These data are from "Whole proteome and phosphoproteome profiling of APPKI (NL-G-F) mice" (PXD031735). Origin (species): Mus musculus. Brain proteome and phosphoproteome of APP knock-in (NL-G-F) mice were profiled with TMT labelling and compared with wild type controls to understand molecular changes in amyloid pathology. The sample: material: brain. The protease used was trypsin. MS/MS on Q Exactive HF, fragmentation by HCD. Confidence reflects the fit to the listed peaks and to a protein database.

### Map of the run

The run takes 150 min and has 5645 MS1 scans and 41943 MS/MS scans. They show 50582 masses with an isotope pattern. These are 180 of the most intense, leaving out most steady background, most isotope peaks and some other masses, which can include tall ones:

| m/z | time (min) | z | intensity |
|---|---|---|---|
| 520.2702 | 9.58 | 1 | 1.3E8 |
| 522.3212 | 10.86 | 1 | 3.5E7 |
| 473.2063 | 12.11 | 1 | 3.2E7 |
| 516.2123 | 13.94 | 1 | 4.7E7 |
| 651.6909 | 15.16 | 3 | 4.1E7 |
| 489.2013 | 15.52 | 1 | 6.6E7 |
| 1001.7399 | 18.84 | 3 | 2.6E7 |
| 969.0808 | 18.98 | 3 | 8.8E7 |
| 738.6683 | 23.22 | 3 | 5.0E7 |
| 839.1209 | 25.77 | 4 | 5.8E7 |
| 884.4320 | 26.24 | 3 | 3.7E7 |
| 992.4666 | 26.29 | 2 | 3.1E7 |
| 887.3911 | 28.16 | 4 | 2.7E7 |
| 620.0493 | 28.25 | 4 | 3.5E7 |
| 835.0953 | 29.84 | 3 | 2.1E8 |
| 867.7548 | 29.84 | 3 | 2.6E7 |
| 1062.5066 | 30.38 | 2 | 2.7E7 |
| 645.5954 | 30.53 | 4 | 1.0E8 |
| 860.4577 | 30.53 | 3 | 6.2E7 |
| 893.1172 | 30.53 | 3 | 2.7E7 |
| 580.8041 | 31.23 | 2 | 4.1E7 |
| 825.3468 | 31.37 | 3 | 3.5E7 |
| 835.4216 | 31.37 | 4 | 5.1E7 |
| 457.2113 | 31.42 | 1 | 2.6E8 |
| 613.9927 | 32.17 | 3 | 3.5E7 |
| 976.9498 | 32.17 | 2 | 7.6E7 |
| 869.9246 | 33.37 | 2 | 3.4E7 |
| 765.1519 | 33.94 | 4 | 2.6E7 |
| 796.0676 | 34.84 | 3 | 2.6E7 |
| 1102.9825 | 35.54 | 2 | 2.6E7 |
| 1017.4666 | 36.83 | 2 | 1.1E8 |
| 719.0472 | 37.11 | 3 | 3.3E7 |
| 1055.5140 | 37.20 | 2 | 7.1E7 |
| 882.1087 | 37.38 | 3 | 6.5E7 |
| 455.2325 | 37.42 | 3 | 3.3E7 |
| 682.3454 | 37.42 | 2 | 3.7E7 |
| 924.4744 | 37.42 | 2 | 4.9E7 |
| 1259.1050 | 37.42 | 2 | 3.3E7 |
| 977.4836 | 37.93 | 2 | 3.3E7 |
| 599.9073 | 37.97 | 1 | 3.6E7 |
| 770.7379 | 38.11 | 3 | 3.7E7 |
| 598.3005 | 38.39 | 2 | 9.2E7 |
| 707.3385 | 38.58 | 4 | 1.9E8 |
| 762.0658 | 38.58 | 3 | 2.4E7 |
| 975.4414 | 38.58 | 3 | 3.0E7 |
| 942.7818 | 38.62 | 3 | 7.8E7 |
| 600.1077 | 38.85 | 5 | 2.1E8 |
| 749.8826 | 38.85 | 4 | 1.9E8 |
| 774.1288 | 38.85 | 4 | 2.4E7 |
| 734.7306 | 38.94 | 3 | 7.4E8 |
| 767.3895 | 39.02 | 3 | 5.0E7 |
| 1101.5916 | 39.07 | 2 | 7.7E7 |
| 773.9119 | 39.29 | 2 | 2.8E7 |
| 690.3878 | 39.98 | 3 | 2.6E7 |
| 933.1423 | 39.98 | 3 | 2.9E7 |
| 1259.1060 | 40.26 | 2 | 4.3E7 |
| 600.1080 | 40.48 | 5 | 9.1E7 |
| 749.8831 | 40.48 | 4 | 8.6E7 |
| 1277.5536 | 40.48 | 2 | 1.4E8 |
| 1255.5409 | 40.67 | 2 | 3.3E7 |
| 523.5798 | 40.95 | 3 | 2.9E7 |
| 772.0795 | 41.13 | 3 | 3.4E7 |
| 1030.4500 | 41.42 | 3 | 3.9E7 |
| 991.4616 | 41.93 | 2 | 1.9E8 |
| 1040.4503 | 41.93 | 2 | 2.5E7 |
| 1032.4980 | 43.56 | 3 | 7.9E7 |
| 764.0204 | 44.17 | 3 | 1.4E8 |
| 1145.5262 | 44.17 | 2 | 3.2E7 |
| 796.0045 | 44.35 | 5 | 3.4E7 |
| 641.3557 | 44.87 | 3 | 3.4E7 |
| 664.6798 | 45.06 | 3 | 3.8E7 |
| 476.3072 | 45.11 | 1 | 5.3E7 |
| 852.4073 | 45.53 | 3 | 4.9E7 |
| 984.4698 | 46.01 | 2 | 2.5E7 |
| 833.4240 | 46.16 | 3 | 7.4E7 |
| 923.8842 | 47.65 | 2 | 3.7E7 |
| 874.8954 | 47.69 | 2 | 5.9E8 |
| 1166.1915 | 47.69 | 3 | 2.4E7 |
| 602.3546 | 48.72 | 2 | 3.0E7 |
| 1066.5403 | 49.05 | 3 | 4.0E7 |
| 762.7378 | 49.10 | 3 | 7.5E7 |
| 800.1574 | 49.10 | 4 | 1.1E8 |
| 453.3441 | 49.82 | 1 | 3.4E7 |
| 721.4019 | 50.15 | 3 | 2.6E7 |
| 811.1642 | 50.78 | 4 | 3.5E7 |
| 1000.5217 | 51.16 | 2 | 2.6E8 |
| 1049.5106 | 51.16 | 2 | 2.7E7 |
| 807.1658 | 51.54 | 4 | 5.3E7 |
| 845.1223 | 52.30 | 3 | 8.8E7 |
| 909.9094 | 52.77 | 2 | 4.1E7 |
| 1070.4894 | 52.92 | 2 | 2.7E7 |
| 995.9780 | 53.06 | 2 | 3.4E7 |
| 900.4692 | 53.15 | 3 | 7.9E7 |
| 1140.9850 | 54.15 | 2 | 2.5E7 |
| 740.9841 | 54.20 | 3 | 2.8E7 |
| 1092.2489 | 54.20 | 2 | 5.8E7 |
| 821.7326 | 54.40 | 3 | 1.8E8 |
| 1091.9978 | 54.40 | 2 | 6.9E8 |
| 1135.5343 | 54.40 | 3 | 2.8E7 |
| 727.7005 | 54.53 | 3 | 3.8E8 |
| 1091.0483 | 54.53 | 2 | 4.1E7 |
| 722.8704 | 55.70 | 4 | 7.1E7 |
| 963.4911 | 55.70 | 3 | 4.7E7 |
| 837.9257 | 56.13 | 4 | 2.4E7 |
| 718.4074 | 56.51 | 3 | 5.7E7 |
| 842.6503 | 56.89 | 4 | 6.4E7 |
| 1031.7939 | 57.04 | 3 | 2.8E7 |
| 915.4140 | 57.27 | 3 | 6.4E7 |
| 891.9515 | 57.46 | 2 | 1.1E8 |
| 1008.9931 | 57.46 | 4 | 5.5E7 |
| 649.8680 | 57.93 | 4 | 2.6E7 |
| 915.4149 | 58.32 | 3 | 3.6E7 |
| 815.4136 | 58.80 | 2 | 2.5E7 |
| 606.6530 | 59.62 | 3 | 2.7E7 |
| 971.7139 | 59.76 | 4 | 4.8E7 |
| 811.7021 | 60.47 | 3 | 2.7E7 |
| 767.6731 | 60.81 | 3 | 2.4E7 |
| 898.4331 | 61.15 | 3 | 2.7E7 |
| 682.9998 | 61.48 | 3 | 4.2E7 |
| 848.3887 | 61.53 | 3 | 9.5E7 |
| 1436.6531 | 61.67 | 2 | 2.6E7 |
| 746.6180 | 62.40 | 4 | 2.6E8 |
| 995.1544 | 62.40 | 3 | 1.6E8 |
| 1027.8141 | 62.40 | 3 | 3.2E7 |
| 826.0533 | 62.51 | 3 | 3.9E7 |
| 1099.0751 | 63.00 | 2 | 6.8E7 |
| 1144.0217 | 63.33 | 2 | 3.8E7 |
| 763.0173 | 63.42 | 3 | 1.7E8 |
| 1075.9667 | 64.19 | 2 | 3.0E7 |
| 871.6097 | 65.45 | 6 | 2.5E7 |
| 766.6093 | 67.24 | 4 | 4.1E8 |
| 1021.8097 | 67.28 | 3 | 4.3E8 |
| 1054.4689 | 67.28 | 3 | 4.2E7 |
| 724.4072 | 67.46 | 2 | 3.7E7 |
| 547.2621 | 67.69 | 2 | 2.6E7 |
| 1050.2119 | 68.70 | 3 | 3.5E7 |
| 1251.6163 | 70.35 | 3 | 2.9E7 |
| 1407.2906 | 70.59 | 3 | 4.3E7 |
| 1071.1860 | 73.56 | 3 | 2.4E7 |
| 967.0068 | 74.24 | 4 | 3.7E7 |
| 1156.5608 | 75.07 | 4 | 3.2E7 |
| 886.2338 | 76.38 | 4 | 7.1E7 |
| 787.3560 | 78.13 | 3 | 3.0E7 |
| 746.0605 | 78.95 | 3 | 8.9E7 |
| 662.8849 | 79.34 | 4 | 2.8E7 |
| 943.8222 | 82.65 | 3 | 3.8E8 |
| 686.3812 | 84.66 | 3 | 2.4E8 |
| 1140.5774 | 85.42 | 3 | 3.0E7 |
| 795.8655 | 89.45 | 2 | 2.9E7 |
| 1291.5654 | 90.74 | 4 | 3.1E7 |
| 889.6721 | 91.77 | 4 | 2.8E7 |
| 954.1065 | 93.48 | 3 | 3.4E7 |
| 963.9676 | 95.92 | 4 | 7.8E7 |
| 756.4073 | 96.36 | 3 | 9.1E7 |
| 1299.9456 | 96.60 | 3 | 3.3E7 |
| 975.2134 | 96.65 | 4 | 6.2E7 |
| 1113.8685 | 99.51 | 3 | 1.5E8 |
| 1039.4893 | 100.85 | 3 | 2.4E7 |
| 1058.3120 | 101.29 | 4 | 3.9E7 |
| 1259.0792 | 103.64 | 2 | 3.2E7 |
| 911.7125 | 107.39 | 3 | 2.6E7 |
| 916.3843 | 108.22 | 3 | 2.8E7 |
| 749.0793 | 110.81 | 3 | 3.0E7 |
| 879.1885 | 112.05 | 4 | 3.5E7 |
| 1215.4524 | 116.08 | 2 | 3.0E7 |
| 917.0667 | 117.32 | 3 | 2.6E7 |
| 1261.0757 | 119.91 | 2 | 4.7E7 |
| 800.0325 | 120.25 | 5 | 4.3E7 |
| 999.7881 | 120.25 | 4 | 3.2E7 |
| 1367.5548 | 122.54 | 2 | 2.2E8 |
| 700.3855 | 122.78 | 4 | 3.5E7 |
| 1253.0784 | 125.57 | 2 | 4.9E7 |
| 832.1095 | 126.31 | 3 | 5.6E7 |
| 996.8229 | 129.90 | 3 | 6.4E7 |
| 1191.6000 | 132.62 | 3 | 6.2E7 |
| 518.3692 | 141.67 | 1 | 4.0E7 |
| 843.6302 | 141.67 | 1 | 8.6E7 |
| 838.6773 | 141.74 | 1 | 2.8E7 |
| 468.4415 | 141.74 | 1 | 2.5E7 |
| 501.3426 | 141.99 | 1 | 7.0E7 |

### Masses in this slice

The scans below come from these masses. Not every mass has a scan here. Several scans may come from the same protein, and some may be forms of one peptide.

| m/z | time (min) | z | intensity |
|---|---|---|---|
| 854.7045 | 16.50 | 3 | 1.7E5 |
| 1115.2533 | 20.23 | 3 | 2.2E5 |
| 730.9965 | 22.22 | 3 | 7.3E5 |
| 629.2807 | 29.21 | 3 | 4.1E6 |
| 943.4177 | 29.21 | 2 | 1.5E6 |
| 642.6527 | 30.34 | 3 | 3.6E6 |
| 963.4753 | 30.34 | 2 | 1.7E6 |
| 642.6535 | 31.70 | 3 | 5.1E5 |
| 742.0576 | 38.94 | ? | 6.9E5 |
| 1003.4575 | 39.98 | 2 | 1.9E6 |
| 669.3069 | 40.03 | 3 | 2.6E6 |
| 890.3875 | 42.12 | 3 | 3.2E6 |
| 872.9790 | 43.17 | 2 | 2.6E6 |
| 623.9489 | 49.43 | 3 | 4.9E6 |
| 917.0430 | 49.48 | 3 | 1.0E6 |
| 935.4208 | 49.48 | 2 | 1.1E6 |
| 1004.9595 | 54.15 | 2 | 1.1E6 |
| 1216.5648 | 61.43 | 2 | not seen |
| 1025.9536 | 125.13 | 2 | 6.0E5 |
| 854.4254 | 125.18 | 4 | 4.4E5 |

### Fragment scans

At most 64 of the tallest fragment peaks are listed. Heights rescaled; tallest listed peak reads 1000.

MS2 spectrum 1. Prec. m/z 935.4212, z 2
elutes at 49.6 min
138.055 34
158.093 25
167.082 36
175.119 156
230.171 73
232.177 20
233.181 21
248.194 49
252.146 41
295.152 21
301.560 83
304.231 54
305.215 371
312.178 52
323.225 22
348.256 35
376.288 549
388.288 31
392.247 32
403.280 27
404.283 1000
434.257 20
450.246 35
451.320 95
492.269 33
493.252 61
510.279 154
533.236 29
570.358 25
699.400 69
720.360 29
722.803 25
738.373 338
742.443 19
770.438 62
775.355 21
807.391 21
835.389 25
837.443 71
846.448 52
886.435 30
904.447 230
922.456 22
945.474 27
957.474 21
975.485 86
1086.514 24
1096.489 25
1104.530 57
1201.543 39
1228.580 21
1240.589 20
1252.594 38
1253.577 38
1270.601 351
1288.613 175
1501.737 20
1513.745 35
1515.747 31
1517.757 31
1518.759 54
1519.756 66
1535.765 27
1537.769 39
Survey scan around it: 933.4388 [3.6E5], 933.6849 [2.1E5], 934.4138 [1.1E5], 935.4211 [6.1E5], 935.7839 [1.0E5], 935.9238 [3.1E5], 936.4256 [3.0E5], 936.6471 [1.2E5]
Peak labels: y1-NH3 = 158.093; y1 = 175.119; y2-NH3 = 295.152; tag ion = 305.215; y2 = 312.178; a1 = 376.288; b1 = 404.283; y4-H2O = 492.269; y4-NH3 = 493.252; y4 = 510.279; b3-H3PO4 = 570.358; b4-H3PO4 = 699.400; y6-H2O = 720.360; y6 = 738.373; b5-H3PO4 = 770.438; y7-H3PO4 = 807.391; precursor-H3PO4 2+ = 886.435; y8-H3PO4 = 904.447; y9-H3PO4 = 975.485; y10-H3PO4 = 1104.530
Best candidate: [TMTpro]-VPS[Phospho]EAPS[Phospho]PMPTHR
Confidence in the match: 99%

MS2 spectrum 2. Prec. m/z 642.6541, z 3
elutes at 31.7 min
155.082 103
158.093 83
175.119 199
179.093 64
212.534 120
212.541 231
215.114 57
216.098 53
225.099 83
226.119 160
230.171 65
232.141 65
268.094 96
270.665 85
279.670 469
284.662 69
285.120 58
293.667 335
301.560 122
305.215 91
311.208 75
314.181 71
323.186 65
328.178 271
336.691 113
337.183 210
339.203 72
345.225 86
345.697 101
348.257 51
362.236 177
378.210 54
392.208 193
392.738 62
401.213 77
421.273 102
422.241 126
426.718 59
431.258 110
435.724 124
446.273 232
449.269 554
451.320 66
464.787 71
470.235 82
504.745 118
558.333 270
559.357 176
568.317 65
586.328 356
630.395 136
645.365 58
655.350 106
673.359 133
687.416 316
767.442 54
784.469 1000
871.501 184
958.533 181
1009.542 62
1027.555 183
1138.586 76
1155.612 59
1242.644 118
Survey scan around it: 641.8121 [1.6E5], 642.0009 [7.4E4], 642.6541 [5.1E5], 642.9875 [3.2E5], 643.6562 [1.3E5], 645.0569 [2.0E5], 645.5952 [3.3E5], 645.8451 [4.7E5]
Peak labels: int(PG) = 155.082; y1-NH3 = 158.093; y1 = 175.119; y2-NH3 = 215.114; int(SQ) = 216.098; int(SH) = 225.099; int(PGA) = 226.119; y2 = 232.141; b3-H2O 2+ = 284.662; b3 2+ = 293.667; tag ion = 305.215; b4-H2O 2+ = 328.178; b4 2+ = 337.183; int(PGAL) = 339.203; y3 = 345.225; b1 = 362.236; b5-H2O 2+ = 392.208; y8 2+ = 392.738; b5 2+ = 401.213; a2 = 421.273; b2-H2O = 431.258; b6-H3PO4 2+ = 435.724; y4 = 446.273; b2 = 449.269; a3 = 558.333; y5 = 559.357; b3-H2O = 568.317; b3 = 586.328; y6 = 630.395; a4 = 645.365; b4-H2O = 655.350; b4 = 673.359; y7 = 687.416; y8-NH3 = 767.442; y8 = 784.469; y9 = 871.501; y10 = 958.533; y11-H3PO4 = 1027.555; y12-H3PO4 = 1155.612; y13-H3PO4 = 1242.644
Best candidate: [TMTpro]-GSHSQS[Phospho]SSPGALTLGR
Confidence in the match: 98%

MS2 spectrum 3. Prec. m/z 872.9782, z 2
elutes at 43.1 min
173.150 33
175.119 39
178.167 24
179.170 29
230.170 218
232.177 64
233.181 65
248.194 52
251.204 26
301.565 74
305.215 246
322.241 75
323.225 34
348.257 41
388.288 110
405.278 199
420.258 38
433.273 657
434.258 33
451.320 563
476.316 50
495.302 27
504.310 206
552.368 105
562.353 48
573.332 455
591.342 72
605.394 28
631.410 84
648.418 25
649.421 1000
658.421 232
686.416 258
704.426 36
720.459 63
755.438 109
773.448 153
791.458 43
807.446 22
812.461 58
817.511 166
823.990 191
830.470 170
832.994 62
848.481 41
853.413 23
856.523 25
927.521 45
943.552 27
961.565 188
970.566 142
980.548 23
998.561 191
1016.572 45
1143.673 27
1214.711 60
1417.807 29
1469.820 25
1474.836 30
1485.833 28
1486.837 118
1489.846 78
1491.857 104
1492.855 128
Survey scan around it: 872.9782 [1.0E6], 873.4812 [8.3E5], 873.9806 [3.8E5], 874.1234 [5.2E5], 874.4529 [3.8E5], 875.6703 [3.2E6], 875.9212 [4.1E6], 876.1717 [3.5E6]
Peak labels: tag ion = 305.215; a1 = 405.278; b1 = 433.273; y1 = 451.320; a2 = 476.316; b2 = 504.310; y2 = 552.368; b3-H3PO4 = 573.332; y3-H2O = 631.410; y3 = 649.421; b4-H3PO4 = 686.416; y4 = 720.459; b5-H3PO4 = 773.448; y5 = 817.511; precursor-H3PO4 2+ = 823.990; b6-H3PO4 = 830.470; b5-H2O = 853.413; y6-H2O = 856.523; b7-H3PO4 = 927.521; y7-H2O = 943.552; y7 = 961.565; b8-H3PO4 = 998.561; y9-H3PO4 = 1143.673; y10-H3PO4 = 1214.711
Best candidate: [TMTpro]-QAS[Phospho]ISGPAPTK[TMTpro]
Confidence in the match: 65%
Alternative assignments: [TMTpro]-QASIS[Phospho]GPAPTK[TMTpro] (30%)

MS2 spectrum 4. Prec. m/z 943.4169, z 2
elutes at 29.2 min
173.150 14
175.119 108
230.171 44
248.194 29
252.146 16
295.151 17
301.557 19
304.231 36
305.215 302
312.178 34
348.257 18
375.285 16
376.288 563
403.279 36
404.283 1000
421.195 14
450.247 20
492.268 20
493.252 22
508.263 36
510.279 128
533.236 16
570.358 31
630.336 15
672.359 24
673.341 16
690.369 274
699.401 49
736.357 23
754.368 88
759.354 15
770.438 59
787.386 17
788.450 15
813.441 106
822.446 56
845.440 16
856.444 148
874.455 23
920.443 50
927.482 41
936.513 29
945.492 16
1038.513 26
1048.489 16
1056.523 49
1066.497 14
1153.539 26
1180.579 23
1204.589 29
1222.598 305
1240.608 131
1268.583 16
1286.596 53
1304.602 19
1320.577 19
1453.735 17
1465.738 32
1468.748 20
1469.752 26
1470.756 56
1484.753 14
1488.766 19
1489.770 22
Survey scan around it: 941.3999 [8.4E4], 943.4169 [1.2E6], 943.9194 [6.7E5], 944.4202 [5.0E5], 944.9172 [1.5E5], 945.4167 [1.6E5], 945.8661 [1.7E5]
Compared with scan 1, this peptide measures about 15.99 Da heavier. Recurring here: that scan's b1, y1, y2 and y4. Shifted by that mass: that scan's y6 to 754.368.
Peak labels: y1 = 175.119; y2-NH3 = 295.151; tag ion = 305.215; y2 = 312.178; a1 = 376.288; b1 = 404.283; y4-H2O = 492.268; y4-NH3 = 493.252; y4 = 510.279; b3-H3PO4 = 570.358; y6-CH4SO = 690.369; b4-H3PO4 = 699.401; y6-H2O = 736.357; y6 = 754.368; b5-H3PO4 = 770.438; y8-H3PO4 = 920.443
Best candidate: [TMTpro]-VPS[Phospho]EAPS[Phospho]PM[Oxidation]PTHR
Confidence in the match: 99%

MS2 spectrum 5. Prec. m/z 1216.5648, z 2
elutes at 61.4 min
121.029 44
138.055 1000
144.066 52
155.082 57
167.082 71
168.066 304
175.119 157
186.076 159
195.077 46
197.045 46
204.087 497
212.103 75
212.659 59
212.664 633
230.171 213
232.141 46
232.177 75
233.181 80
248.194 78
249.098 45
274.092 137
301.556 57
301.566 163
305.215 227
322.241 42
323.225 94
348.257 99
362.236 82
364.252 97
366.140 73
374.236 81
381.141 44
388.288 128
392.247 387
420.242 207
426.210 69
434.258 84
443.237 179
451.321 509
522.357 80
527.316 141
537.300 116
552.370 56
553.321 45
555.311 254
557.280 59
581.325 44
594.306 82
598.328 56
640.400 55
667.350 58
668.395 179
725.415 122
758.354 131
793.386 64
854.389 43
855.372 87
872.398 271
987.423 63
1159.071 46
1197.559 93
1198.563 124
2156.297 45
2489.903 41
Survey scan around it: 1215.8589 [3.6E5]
Peak labels: y1 = 175.119; int(GPG) = 212.103; y2 = 232.141; tag ion = 305.215; a1 = 364.252; b1 = 392.247; y4-NH3 = 426.210; y4 = 443.237; a2 = 527.316; b2-H2O = 537.300; b2 = 555.311; y5 = 557.280; a3 = 640.400; b3 = 668.395; b4 = 725.415; y7 = 758.354; y8-H2O = 854.389; y8-NH3 = 855.372; y8 = 872.398; y9 = 987.423; y11 = 1197.559; y11 M+1 = 1198.563
Best candidate: [TMTpro]-SYLGPGSTS[Phospho]PLDNSNNPNGR selected as M+1
Confidence in the match: 55%
Alternative assignments: [TMTpro]-SYLGPGS[Phospho]TSPLDNSNNPNGR selected as M+1 (30%); [TMTpro]-SYLGPGST[Phospho]SPLDNSNNPNGR selected as M+1 (15%)

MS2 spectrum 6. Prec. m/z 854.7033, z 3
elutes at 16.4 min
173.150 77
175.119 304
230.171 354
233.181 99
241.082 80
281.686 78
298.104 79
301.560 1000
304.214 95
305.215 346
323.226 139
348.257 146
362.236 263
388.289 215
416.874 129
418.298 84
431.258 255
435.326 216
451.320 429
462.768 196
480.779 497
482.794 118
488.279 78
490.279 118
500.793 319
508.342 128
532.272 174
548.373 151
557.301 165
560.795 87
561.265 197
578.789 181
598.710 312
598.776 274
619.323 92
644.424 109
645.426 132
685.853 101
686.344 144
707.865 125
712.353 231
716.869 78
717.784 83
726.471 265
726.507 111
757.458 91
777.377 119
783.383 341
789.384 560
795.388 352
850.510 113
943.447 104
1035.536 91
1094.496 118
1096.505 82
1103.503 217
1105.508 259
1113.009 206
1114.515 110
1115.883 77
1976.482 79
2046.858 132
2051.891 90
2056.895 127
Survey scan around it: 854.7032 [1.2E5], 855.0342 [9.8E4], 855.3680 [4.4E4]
Peak labels: y2 2+ = 304.214; tag ion = 305.215; b1 = 362.236; b2-H3PO4 = 431.258; y1 = 451.320; b3-H3PO4 = 488.279; y6 2+ = 490.279; y8 2+ = 619.323; y10 2+ = 712.353; y5 = 850.510
Best candidate: [TMTpro]-GS[Phospho]GS[Phospho]EQEGEEEEGGERK[TMTpro]
Confidence in the match: 90%

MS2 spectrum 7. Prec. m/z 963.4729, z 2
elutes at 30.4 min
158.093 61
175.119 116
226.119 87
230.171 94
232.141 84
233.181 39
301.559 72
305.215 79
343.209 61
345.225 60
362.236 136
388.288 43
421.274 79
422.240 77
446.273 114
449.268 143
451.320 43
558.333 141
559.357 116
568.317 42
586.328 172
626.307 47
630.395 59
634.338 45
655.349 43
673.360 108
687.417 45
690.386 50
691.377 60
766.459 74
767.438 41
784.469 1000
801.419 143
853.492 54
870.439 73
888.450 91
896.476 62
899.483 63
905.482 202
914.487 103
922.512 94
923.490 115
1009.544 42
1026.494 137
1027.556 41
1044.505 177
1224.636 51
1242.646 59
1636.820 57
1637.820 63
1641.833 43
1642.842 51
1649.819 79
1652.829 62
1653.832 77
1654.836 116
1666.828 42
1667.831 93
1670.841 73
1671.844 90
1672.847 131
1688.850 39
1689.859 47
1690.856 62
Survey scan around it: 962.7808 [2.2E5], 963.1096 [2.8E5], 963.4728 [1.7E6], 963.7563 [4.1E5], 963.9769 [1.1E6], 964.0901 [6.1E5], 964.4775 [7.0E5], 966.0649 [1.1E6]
The same neutral mass as scan 2, in a different charge state. A modification may sit on another residue here, which would move the fragments between the two sites. Recurring here: scan 2's y1, y2, y3, y4, y5, y6, y7 and y8.
Peak labels: y1-NH3 = 158.093; y1 = 175.119; int(PGA) = 226.119; y2 = 232.141; tag ion = 305.215; y3 = 345.225; b1 = 362.236; a2 = 421.274; y4 = 446.273; b2 = 449.268; a3 = 558.333; y5 = 559.357; b3-H2O = 568.317; b3 = 586.328; y6 = 630.395; b4-H2O = 655.349; b4 = 673.360; y7 = 687.417; y8-H2O = 766.459; y8-NH3 = 767.438; y8 = 784.469; b5 = 801.419; y9-H3PO4 = 853.492; b6-H2O = 870.439; b6 = 888.450; precursor-H3PO4 2+ = 914.487; y11-H3PO4 = 1027.556; b8-H3PO4 = 1044.505; y13-H3PO4 = 1242.646
Best candidate: [TMTpro]-GSHSQSSS[Phospho]PGALTLGR
Confidence in the match: 99%

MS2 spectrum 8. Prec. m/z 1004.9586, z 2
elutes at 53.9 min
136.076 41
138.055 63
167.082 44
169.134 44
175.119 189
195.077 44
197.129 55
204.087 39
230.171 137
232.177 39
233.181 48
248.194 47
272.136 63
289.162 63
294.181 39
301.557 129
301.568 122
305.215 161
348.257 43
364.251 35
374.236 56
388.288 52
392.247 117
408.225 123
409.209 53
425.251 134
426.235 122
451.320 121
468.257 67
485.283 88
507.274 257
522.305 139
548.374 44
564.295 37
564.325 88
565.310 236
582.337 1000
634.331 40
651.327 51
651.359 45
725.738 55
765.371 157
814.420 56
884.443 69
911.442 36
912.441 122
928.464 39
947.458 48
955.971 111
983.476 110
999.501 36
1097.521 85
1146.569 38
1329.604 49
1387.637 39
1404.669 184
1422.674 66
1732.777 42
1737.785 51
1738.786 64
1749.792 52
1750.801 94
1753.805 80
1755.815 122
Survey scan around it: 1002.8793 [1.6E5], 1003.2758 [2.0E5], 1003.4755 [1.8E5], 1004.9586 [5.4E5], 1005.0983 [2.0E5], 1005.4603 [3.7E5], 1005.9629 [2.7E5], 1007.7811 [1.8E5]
Peak labels: Y immonium = 136.076; int(PV-CO) = 169.134; y1 = 175.119; int(PV) = 197.129; y2-NH3 = 272.136; y2 = 289.162; int(PPV) = 294.181; tag ion = 305.215; a1 = 364.251; b1 = 392.247; int(PPVN) = 408.225; y4-NH3 = 468.257; y4 = 485.283; b2 = 507.274; b3 = 564.295; y5-NH3 = 565.310; y5 = 582.337; b4 = 651.327; y6-H3PO4 = 651.359; b5 = 765.371; y7-H3PO4 = 814.420; a6 = 884.443; b6 = 912.441; y8-H3PO4 = 928.464; precursor-H3PO4 2+ = 955.971; b7 = 983.476; y9-H3PO4 = 999.501; b8 = 1097.521; y10-H3PO4 = 1146.569; b10-H3PO4 = 1329.604; y13-H3PO4 = 1404.669
Best candidate: [TMTpro]-SDGSNFANYS[Phospho]PPVNR
Confidence in the match: 99%

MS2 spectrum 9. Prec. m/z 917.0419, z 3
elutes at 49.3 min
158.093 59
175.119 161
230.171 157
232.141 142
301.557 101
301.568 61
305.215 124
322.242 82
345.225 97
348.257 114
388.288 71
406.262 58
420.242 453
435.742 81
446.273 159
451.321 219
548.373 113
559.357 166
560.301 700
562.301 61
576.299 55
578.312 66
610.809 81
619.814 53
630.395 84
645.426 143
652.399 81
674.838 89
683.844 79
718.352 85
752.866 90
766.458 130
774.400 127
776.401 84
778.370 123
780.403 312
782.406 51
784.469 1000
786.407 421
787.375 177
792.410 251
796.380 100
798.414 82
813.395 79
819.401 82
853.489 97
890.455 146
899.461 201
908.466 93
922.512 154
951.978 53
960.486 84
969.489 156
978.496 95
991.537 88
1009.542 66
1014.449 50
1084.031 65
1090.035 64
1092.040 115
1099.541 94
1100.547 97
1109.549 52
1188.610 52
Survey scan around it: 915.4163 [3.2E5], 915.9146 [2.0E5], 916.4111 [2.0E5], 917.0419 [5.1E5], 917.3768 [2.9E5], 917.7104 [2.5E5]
Relative to scan 2, this peptide measures about 823.16 Da heavier. The peaks in common include scan 2's y1, y2, y3, y4, y5, y6 and y8.
Peak labels: y1-NH3 = 158.093; y1 = 175.119; y2 = 232.141; tag ion = 305.215; y3 = 345.225; b1 = 420.242; b6-H3PO4 2+ = 435.742; y4 = 446.273; y5 = 559.357; b3-H3PO4 = 560.301; b9-H3PO4 2+ = 576.299; b10-H3PO4 2+ = 619.814; y6 = 630.395; b11-H3PO4 2+ = 683.844; y8-H2O = 766.458; y8 = 784.469; y9-H3PO4 = 853.489
Best candidate: [TMTpro]-DAS[Phospho]PGRGSHSQS[Phospho]S[Phospho]S[Phospho]PGALTLGR
Confidence in the match: 85%
Alternative assignments: [TMTpro]-DASPGRGS[Phospho]HSQS[Phospho]S[Phospho]S[Phospho]PGALTLGR (10%)

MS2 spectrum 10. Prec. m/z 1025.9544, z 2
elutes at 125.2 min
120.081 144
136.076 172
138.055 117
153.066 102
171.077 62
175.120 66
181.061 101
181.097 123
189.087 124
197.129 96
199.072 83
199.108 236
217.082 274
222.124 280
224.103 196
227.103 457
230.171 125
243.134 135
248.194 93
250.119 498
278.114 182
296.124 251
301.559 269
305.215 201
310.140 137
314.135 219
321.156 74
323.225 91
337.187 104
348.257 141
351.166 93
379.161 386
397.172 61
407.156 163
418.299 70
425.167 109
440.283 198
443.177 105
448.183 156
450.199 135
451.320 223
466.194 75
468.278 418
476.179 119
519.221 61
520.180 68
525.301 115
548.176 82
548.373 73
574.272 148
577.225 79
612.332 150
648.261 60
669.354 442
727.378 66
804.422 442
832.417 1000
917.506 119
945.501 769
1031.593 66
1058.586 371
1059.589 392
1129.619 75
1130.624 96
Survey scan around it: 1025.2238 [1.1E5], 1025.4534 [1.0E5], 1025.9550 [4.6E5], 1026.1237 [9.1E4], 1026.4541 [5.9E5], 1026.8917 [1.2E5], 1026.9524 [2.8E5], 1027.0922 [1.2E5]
Peak labels: Y immonium = 136.076; y2-H2O = 243.134; int(PES-H2O) = 296.124; tag ion = 305.215; int(PES) = 314.135; a1 = 440.283; int(PESE) = 443.177; b1 = 468.278; b2 = 525.301; y5 = 574.272; b3 = 612.332; b4 = 669.354; a5 = 804.422; b5 = 832.417; a6 = 917.506; b6 = 945.501; b7 = 1058.586; b7 M+1 = 1059.589; b8 = 1129.619; b8 M+1 = 1130.624
Best candidate: [TMTpro]-YGSGYLLAS[Phospho]T[Phospho]PESEL
Confidence in the match: 85%
Alternative assignments: [TMTpro]-YGSGYLLAST[Phospho]PES[Phospho]EL (10%)

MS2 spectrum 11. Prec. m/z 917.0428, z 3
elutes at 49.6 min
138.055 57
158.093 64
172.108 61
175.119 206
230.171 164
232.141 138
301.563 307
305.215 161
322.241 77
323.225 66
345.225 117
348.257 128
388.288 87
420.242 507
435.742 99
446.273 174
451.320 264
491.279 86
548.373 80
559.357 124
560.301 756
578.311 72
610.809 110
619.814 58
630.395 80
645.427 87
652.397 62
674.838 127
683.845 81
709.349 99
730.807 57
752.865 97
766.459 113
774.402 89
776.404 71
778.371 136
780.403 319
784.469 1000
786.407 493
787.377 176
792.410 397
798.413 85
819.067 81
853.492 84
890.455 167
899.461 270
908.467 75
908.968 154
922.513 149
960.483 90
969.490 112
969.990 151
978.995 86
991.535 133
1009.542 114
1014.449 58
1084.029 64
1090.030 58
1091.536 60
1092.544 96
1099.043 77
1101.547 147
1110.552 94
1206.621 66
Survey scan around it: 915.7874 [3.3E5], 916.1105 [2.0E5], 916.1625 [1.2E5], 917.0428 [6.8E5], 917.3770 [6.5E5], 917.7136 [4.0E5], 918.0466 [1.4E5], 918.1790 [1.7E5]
Same precursor as scan 9 and at about the same time. Recurring here: that scan's b1, y1, y2, y3, y4, y5, y6 and y8.
Peak labels: y1-NH3 = 158.093; y1 = 175.119; y2 = 232.141; tag ion = 305.215; y3 = 345.225; b1 = 420.242; b6-H3PO4 2+ = 435.742; y4 = 446.273; b2 = 491.279; y5 = 559.357; b3-H3PO4 = 560.301; b10-H3PO4 2+ = 619.814; y6 = 630.395; b11-H3PO4 2+ = 683.845; y8-H2O = 766.459; y8 = 784.469; y9-H3PO4 = 853.492
Best candidate: [TMTpro]-DAS[Phospho]PGRGSHSQS[Phospho]S[Phospho]S[Phospho]PGALTLGR
Confidence in the match: 70%
Alternative assignments: [TMTpro]-DASPGRGSHS[Phospho]QS[Phospho]S[Phospho]S[Phospho]PGALTLGR (15%); [TMTpro]-DASPGRGS[Phospho]HSQS[Phospho]S[Phospho]S[Phospho]PGALTLGR (10%)

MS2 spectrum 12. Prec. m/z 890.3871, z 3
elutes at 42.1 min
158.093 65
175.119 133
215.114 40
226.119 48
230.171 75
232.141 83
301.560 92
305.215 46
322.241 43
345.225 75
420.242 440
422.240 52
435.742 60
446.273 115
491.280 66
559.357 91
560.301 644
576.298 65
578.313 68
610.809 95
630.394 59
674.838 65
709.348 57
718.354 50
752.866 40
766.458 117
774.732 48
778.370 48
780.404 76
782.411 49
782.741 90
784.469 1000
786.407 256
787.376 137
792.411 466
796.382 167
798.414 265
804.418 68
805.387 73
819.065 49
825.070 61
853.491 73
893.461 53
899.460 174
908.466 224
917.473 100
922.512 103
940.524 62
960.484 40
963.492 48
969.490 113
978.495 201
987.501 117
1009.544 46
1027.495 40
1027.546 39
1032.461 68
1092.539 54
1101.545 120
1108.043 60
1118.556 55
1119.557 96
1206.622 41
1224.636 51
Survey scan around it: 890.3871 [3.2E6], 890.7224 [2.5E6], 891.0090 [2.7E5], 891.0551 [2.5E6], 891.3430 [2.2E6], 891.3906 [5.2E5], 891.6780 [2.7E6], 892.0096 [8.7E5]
Against scan 9, the neutral mass is about 79.96 Da lighter. Recurring here: that scan's b1, y1, y2, y3, y4, y5, y6 and y8.
Peak labels: y1-NH3 = 158.093; y1 = 175.119; y2-NH3 = 215.114; int(PGA) = 226.119; y2 = 232.141; tag ion = 305.215; y3 = 345.225; b1 = 420.242; b6-H3PO4 2+ = 435.742; y4 = 446.273; b2 = 491.280; y5 = 559.357; b3-H3PO4 = 560.301; b9-H3PO4 2+ = 576.298; y12-H3PO4 2+ = 578.313; y6 = 630.394; y8-H2O = 766.458; y8 = 784.469; y9-H3PO4 = 853.491; y10-H3PO4 = 940.524; y11-H3PO4 = 1027.546
Best candidate: [TMTpro]-DAS[Phospho]PGRGSHS[Phospho]QSSS[Phospho]PGALTLGR
Confidence in the match: 55%
Alternative assignments: [TMTpro]-DAS[Phospho]PGRGSHSQS[Phospho]SS[Phospho]PGALTLGR (25%)

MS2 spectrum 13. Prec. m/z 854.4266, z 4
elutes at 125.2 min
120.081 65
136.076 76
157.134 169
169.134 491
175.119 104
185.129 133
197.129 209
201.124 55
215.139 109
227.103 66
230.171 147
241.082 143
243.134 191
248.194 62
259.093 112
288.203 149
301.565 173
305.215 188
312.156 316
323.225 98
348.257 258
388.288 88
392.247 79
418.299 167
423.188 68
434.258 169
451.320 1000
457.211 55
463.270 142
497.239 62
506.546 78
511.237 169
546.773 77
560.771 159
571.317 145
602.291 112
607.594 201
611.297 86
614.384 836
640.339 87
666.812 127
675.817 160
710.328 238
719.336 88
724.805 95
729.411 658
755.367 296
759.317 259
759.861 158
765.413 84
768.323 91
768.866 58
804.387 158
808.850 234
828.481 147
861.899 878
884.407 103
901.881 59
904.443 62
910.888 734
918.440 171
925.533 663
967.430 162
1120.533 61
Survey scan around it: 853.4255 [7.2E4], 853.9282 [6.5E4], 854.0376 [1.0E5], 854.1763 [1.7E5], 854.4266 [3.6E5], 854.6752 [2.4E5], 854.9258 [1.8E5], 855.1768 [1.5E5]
Peak labels: Y immonium = 136.076; int(LA-CO) = 157.134; int(PV-CO) = 169.134; int(LA) = 185.129; int(PV) = 197.129; int(LE-CO) = 215.139; int(EP) = 227.103; int(EE-H2O) = 241.082; int(LE) = 243.134; int(EE) = 259.093; tag ion = 305.215; int(PVD) = 312.156; b1 = 434.258; y1 = 451.320; y5 2+ = 463.270; b6-H2O 2+ = 511.237; b7-H2O 2+ = 560.771; b2 = 571.317; b13 3+ = 607.594; b8-H3PO4 2+ = 611.297; y2 = 614.384; b3-H2O = 640.339; b9-H3PO4 2+ = 675.817; b10-H3PO4 2+ = 719.336; b9 2+ = 724.805; y3 = 729.411; b4-H2O = 755.367; b10-H2O 2+ = 759.317; b10 2+ = 768.323; b11-H3PO4 2+ = 768.866; b12-H3PO4 2+ = 804.387; b11-H2O 2+ = 808.850; y4 = 828.481; b13-H3PO4 2+ = 861.899; b5-H2O = 884.407; b13-H2O 2+ = 901.881; b13 2+ = 910.888; b14-H3PO4 2+ = 918.440; y5 = 925.533; b14 2+ = 967.430; b7-H2O = 1120.533
Best candidate: [TMTpro]-EHSN[Deamidated]EHVT[Phospho]ESVADLLALEEPVDYK[TMTpro] selected as M+1
Confidence in the match: 90%

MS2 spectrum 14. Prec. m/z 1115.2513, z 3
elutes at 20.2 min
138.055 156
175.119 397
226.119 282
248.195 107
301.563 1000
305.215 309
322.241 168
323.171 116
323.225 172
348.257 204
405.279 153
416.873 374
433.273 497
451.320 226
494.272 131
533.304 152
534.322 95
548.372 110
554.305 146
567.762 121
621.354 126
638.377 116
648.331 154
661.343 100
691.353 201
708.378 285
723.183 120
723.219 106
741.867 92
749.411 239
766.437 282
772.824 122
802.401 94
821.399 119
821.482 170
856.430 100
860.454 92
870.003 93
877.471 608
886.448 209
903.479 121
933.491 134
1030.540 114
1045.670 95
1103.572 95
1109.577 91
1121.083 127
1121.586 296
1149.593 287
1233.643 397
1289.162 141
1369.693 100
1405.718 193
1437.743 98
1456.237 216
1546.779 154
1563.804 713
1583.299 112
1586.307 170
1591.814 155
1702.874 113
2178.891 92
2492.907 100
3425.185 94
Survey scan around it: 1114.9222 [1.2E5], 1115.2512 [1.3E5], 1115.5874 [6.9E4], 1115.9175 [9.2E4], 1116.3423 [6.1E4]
Peak labels: y1 = 175.119; int(QP) = 226.119; tag ion = 305.215; int(PPQ) = 323.171; a1 = 405.279; b1 = 433.273; b2 = 534.322; y5 = 554.305; b3 = 621.354; y7-NH3 = 691.353; y7 = 708.378; b4 = 749.411; y17 2+ = 860.454; b5 = 877.471; y9 = 933.491; y10 = 1030.540; y22 2+ = 1121.083; y22 2+ M+1 = 1121.586; y23 2+ = 1149.593; y25 2+ = 1233.643; y26-NH3 2+ = 1289.162; y14 = 1369.693; y16-NH3 = 1546.779; y16 = 1563.804; y17-NH3 = 1702.874
Best candidate: [TMTpro]-QTSQQPAGPPAQQRPPPQGGPPQPGPGPQR selected as M+1
Confidence in the match: 85%

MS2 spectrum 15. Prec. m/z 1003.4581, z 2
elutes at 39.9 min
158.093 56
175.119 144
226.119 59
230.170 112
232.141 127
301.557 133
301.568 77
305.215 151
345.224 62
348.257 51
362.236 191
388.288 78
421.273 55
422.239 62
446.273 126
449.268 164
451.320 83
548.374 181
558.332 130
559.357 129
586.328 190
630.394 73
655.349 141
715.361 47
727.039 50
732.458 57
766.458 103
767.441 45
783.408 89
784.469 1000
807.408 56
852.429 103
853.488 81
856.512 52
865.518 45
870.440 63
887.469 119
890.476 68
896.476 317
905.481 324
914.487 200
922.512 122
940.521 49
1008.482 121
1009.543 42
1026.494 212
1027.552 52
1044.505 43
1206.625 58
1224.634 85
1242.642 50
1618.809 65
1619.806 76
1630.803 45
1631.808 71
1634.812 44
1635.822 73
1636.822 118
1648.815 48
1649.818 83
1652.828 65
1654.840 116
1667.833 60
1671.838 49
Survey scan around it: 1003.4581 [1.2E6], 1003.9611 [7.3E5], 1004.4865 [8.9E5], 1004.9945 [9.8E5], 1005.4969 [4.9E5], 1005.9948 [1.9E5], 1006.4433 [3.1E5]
Compared with scan 2, the neutral mass is about 79.96 Da heavier. Recurring here: scan 2's b3, y1, y2, y3, y4, y5, y6 and y8.
Peak labels: y1-NH3 = 158.093; y1 = 175.119; int(PGA) = 226.119; y2 = 232.141; tag ion = 305.215; y3 = 345.224; b1 = 362.236; a2 = 421.273; y4 = 446.273; b2 = 449.268; a3 = 558.332; y5 = 559.357; b3 = 586.328; y6 = 630.394; b4-H3PO4 = 655.349; y8-H2O = 766.458; y8-NH3 = 767.441; b5-H3PO4 = 783.408; y8 = 784.469; y9-H3PO4 = 853.488; b6-H3PO4 = 870.440; y10-H3PO4 = 940.521; y11-H3PO4 = 1027.552
Best candidate: [TMTpro]-GSHS[Phospho]QSSS[Phospho]PGALTLGR
Confidence in the match: 95%

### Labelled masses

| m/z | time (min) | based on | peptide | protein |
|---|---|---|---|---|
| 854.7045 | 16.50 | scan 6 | [TMTpro]-GS[Phospho]GS[Phospho]EQEGEEEEGGERK[TMTpro] | Ctr9 |
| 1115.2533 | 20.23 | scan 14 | [TMTpro]-QTSQQPAGPPAQQRPPPQGGPPQPGPGPQR selected as M+1 | Syn1 |
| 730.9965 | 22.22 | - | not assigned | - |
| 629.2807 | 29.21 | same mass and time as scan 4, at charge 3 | [TMTpro]-VPS[Phospho]EAPS[Phospho]PM[Oxidation]PTHR | Slc6a17 |
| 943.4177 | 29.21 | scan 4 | [TMTpro]-VPS[Phospho]EAPS[Phospho]PM[Oxidation]PTHR | Slc6a17 |
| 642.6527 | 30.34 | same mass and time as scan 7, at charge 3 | [TMTpro]-GSHSQSSS[Phospho]PGALTLGR | Syn1 |
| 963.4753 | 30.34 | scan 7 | [TMTpro]-GSHSQSSS[Phospho]PGALTLGR | Syn1 |
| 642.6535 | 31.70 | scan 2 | [TMTpro]-GSHSQS[Phospho]SSPGALTLGR | Syn1 |
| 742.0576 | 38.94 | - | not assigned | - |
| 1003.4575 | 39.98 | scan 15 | [TMTpro]-GSHS[Phospho]QSSS[Phospho]PGALTLGR | Syn1 |
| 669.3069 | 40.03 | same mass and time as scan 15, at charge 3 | [TMTpro]-GSHS[Phospho]QSSS[Phospho]PGALTLGR | Syn1 |
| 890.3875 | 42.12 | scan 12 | [TMTpro]-DAS[Phospho]PGRGSHS[Phospho]QSSS[Phospho]PGALTLGR (uncertain) | Syn1, if the peptide is right |
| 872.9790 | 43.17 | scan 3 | [TMTpro]-QAS[Phospho]ISGPAPTK[TMTpro] (site uncertain) | Syn1 |
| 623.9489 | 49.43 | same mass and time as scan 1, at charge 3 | [TMTpro]-VPS[Phospho]EAPS[Phospho]PMPTHR | Slc6a17 |
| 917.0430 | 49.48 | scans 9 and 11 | [TMTpro]-DAS[Phospho]PGRGSHSQS[Phospho]S[Phospho]S[Phospho]PGALTLGR (site uncertain) | Syn1 |
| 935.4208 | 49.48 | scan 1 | [TMTpro]-VPS[Phospho]EAPS[Phospho]PMPTHR | Slc6a17 |
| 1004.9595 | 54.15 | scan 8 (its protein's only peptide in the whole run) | [TMTpro]-SDGSNFANYS[Phospho]PPVNR | Stambpl1 (rests on one peptide) |
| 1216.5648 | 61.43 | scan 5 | [TMTpro]-SYLGPGSTS[Phospho]PLDNSNNPNGR selected as M+1 (site uncertain) | Slc6a17 |
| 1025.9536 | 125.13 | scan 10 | [TMTpro]-YGSGYLLAS[Phospho]T[Phospho]PESEL (site uncertain) | Slc6a17 |
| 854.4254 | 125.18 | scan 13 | [TMTpro]-EHSN[Deamidated]EHVT[Phospho]ESVADLLALEEPVDYK[TMTpro] selected as M+1 | Slc6a17 |

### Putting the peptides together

- Scans 1, 4, 5, 10 and 13: 4 peptides of Sodium-dependent neutral amino acid transporter SLC6A17 (Slc6a17, Q8BJI1). These scans cover residues 11-34 and 680-727 of its 727 residues.
- Scans 2, 3, 7, 9, 11, 14 and 15: 4 peptides of Synapsin-1 (Syn1, O88935). These scans cover residues 425-476 and 566-576 of its 706 residues. Scan 12 may belong here too.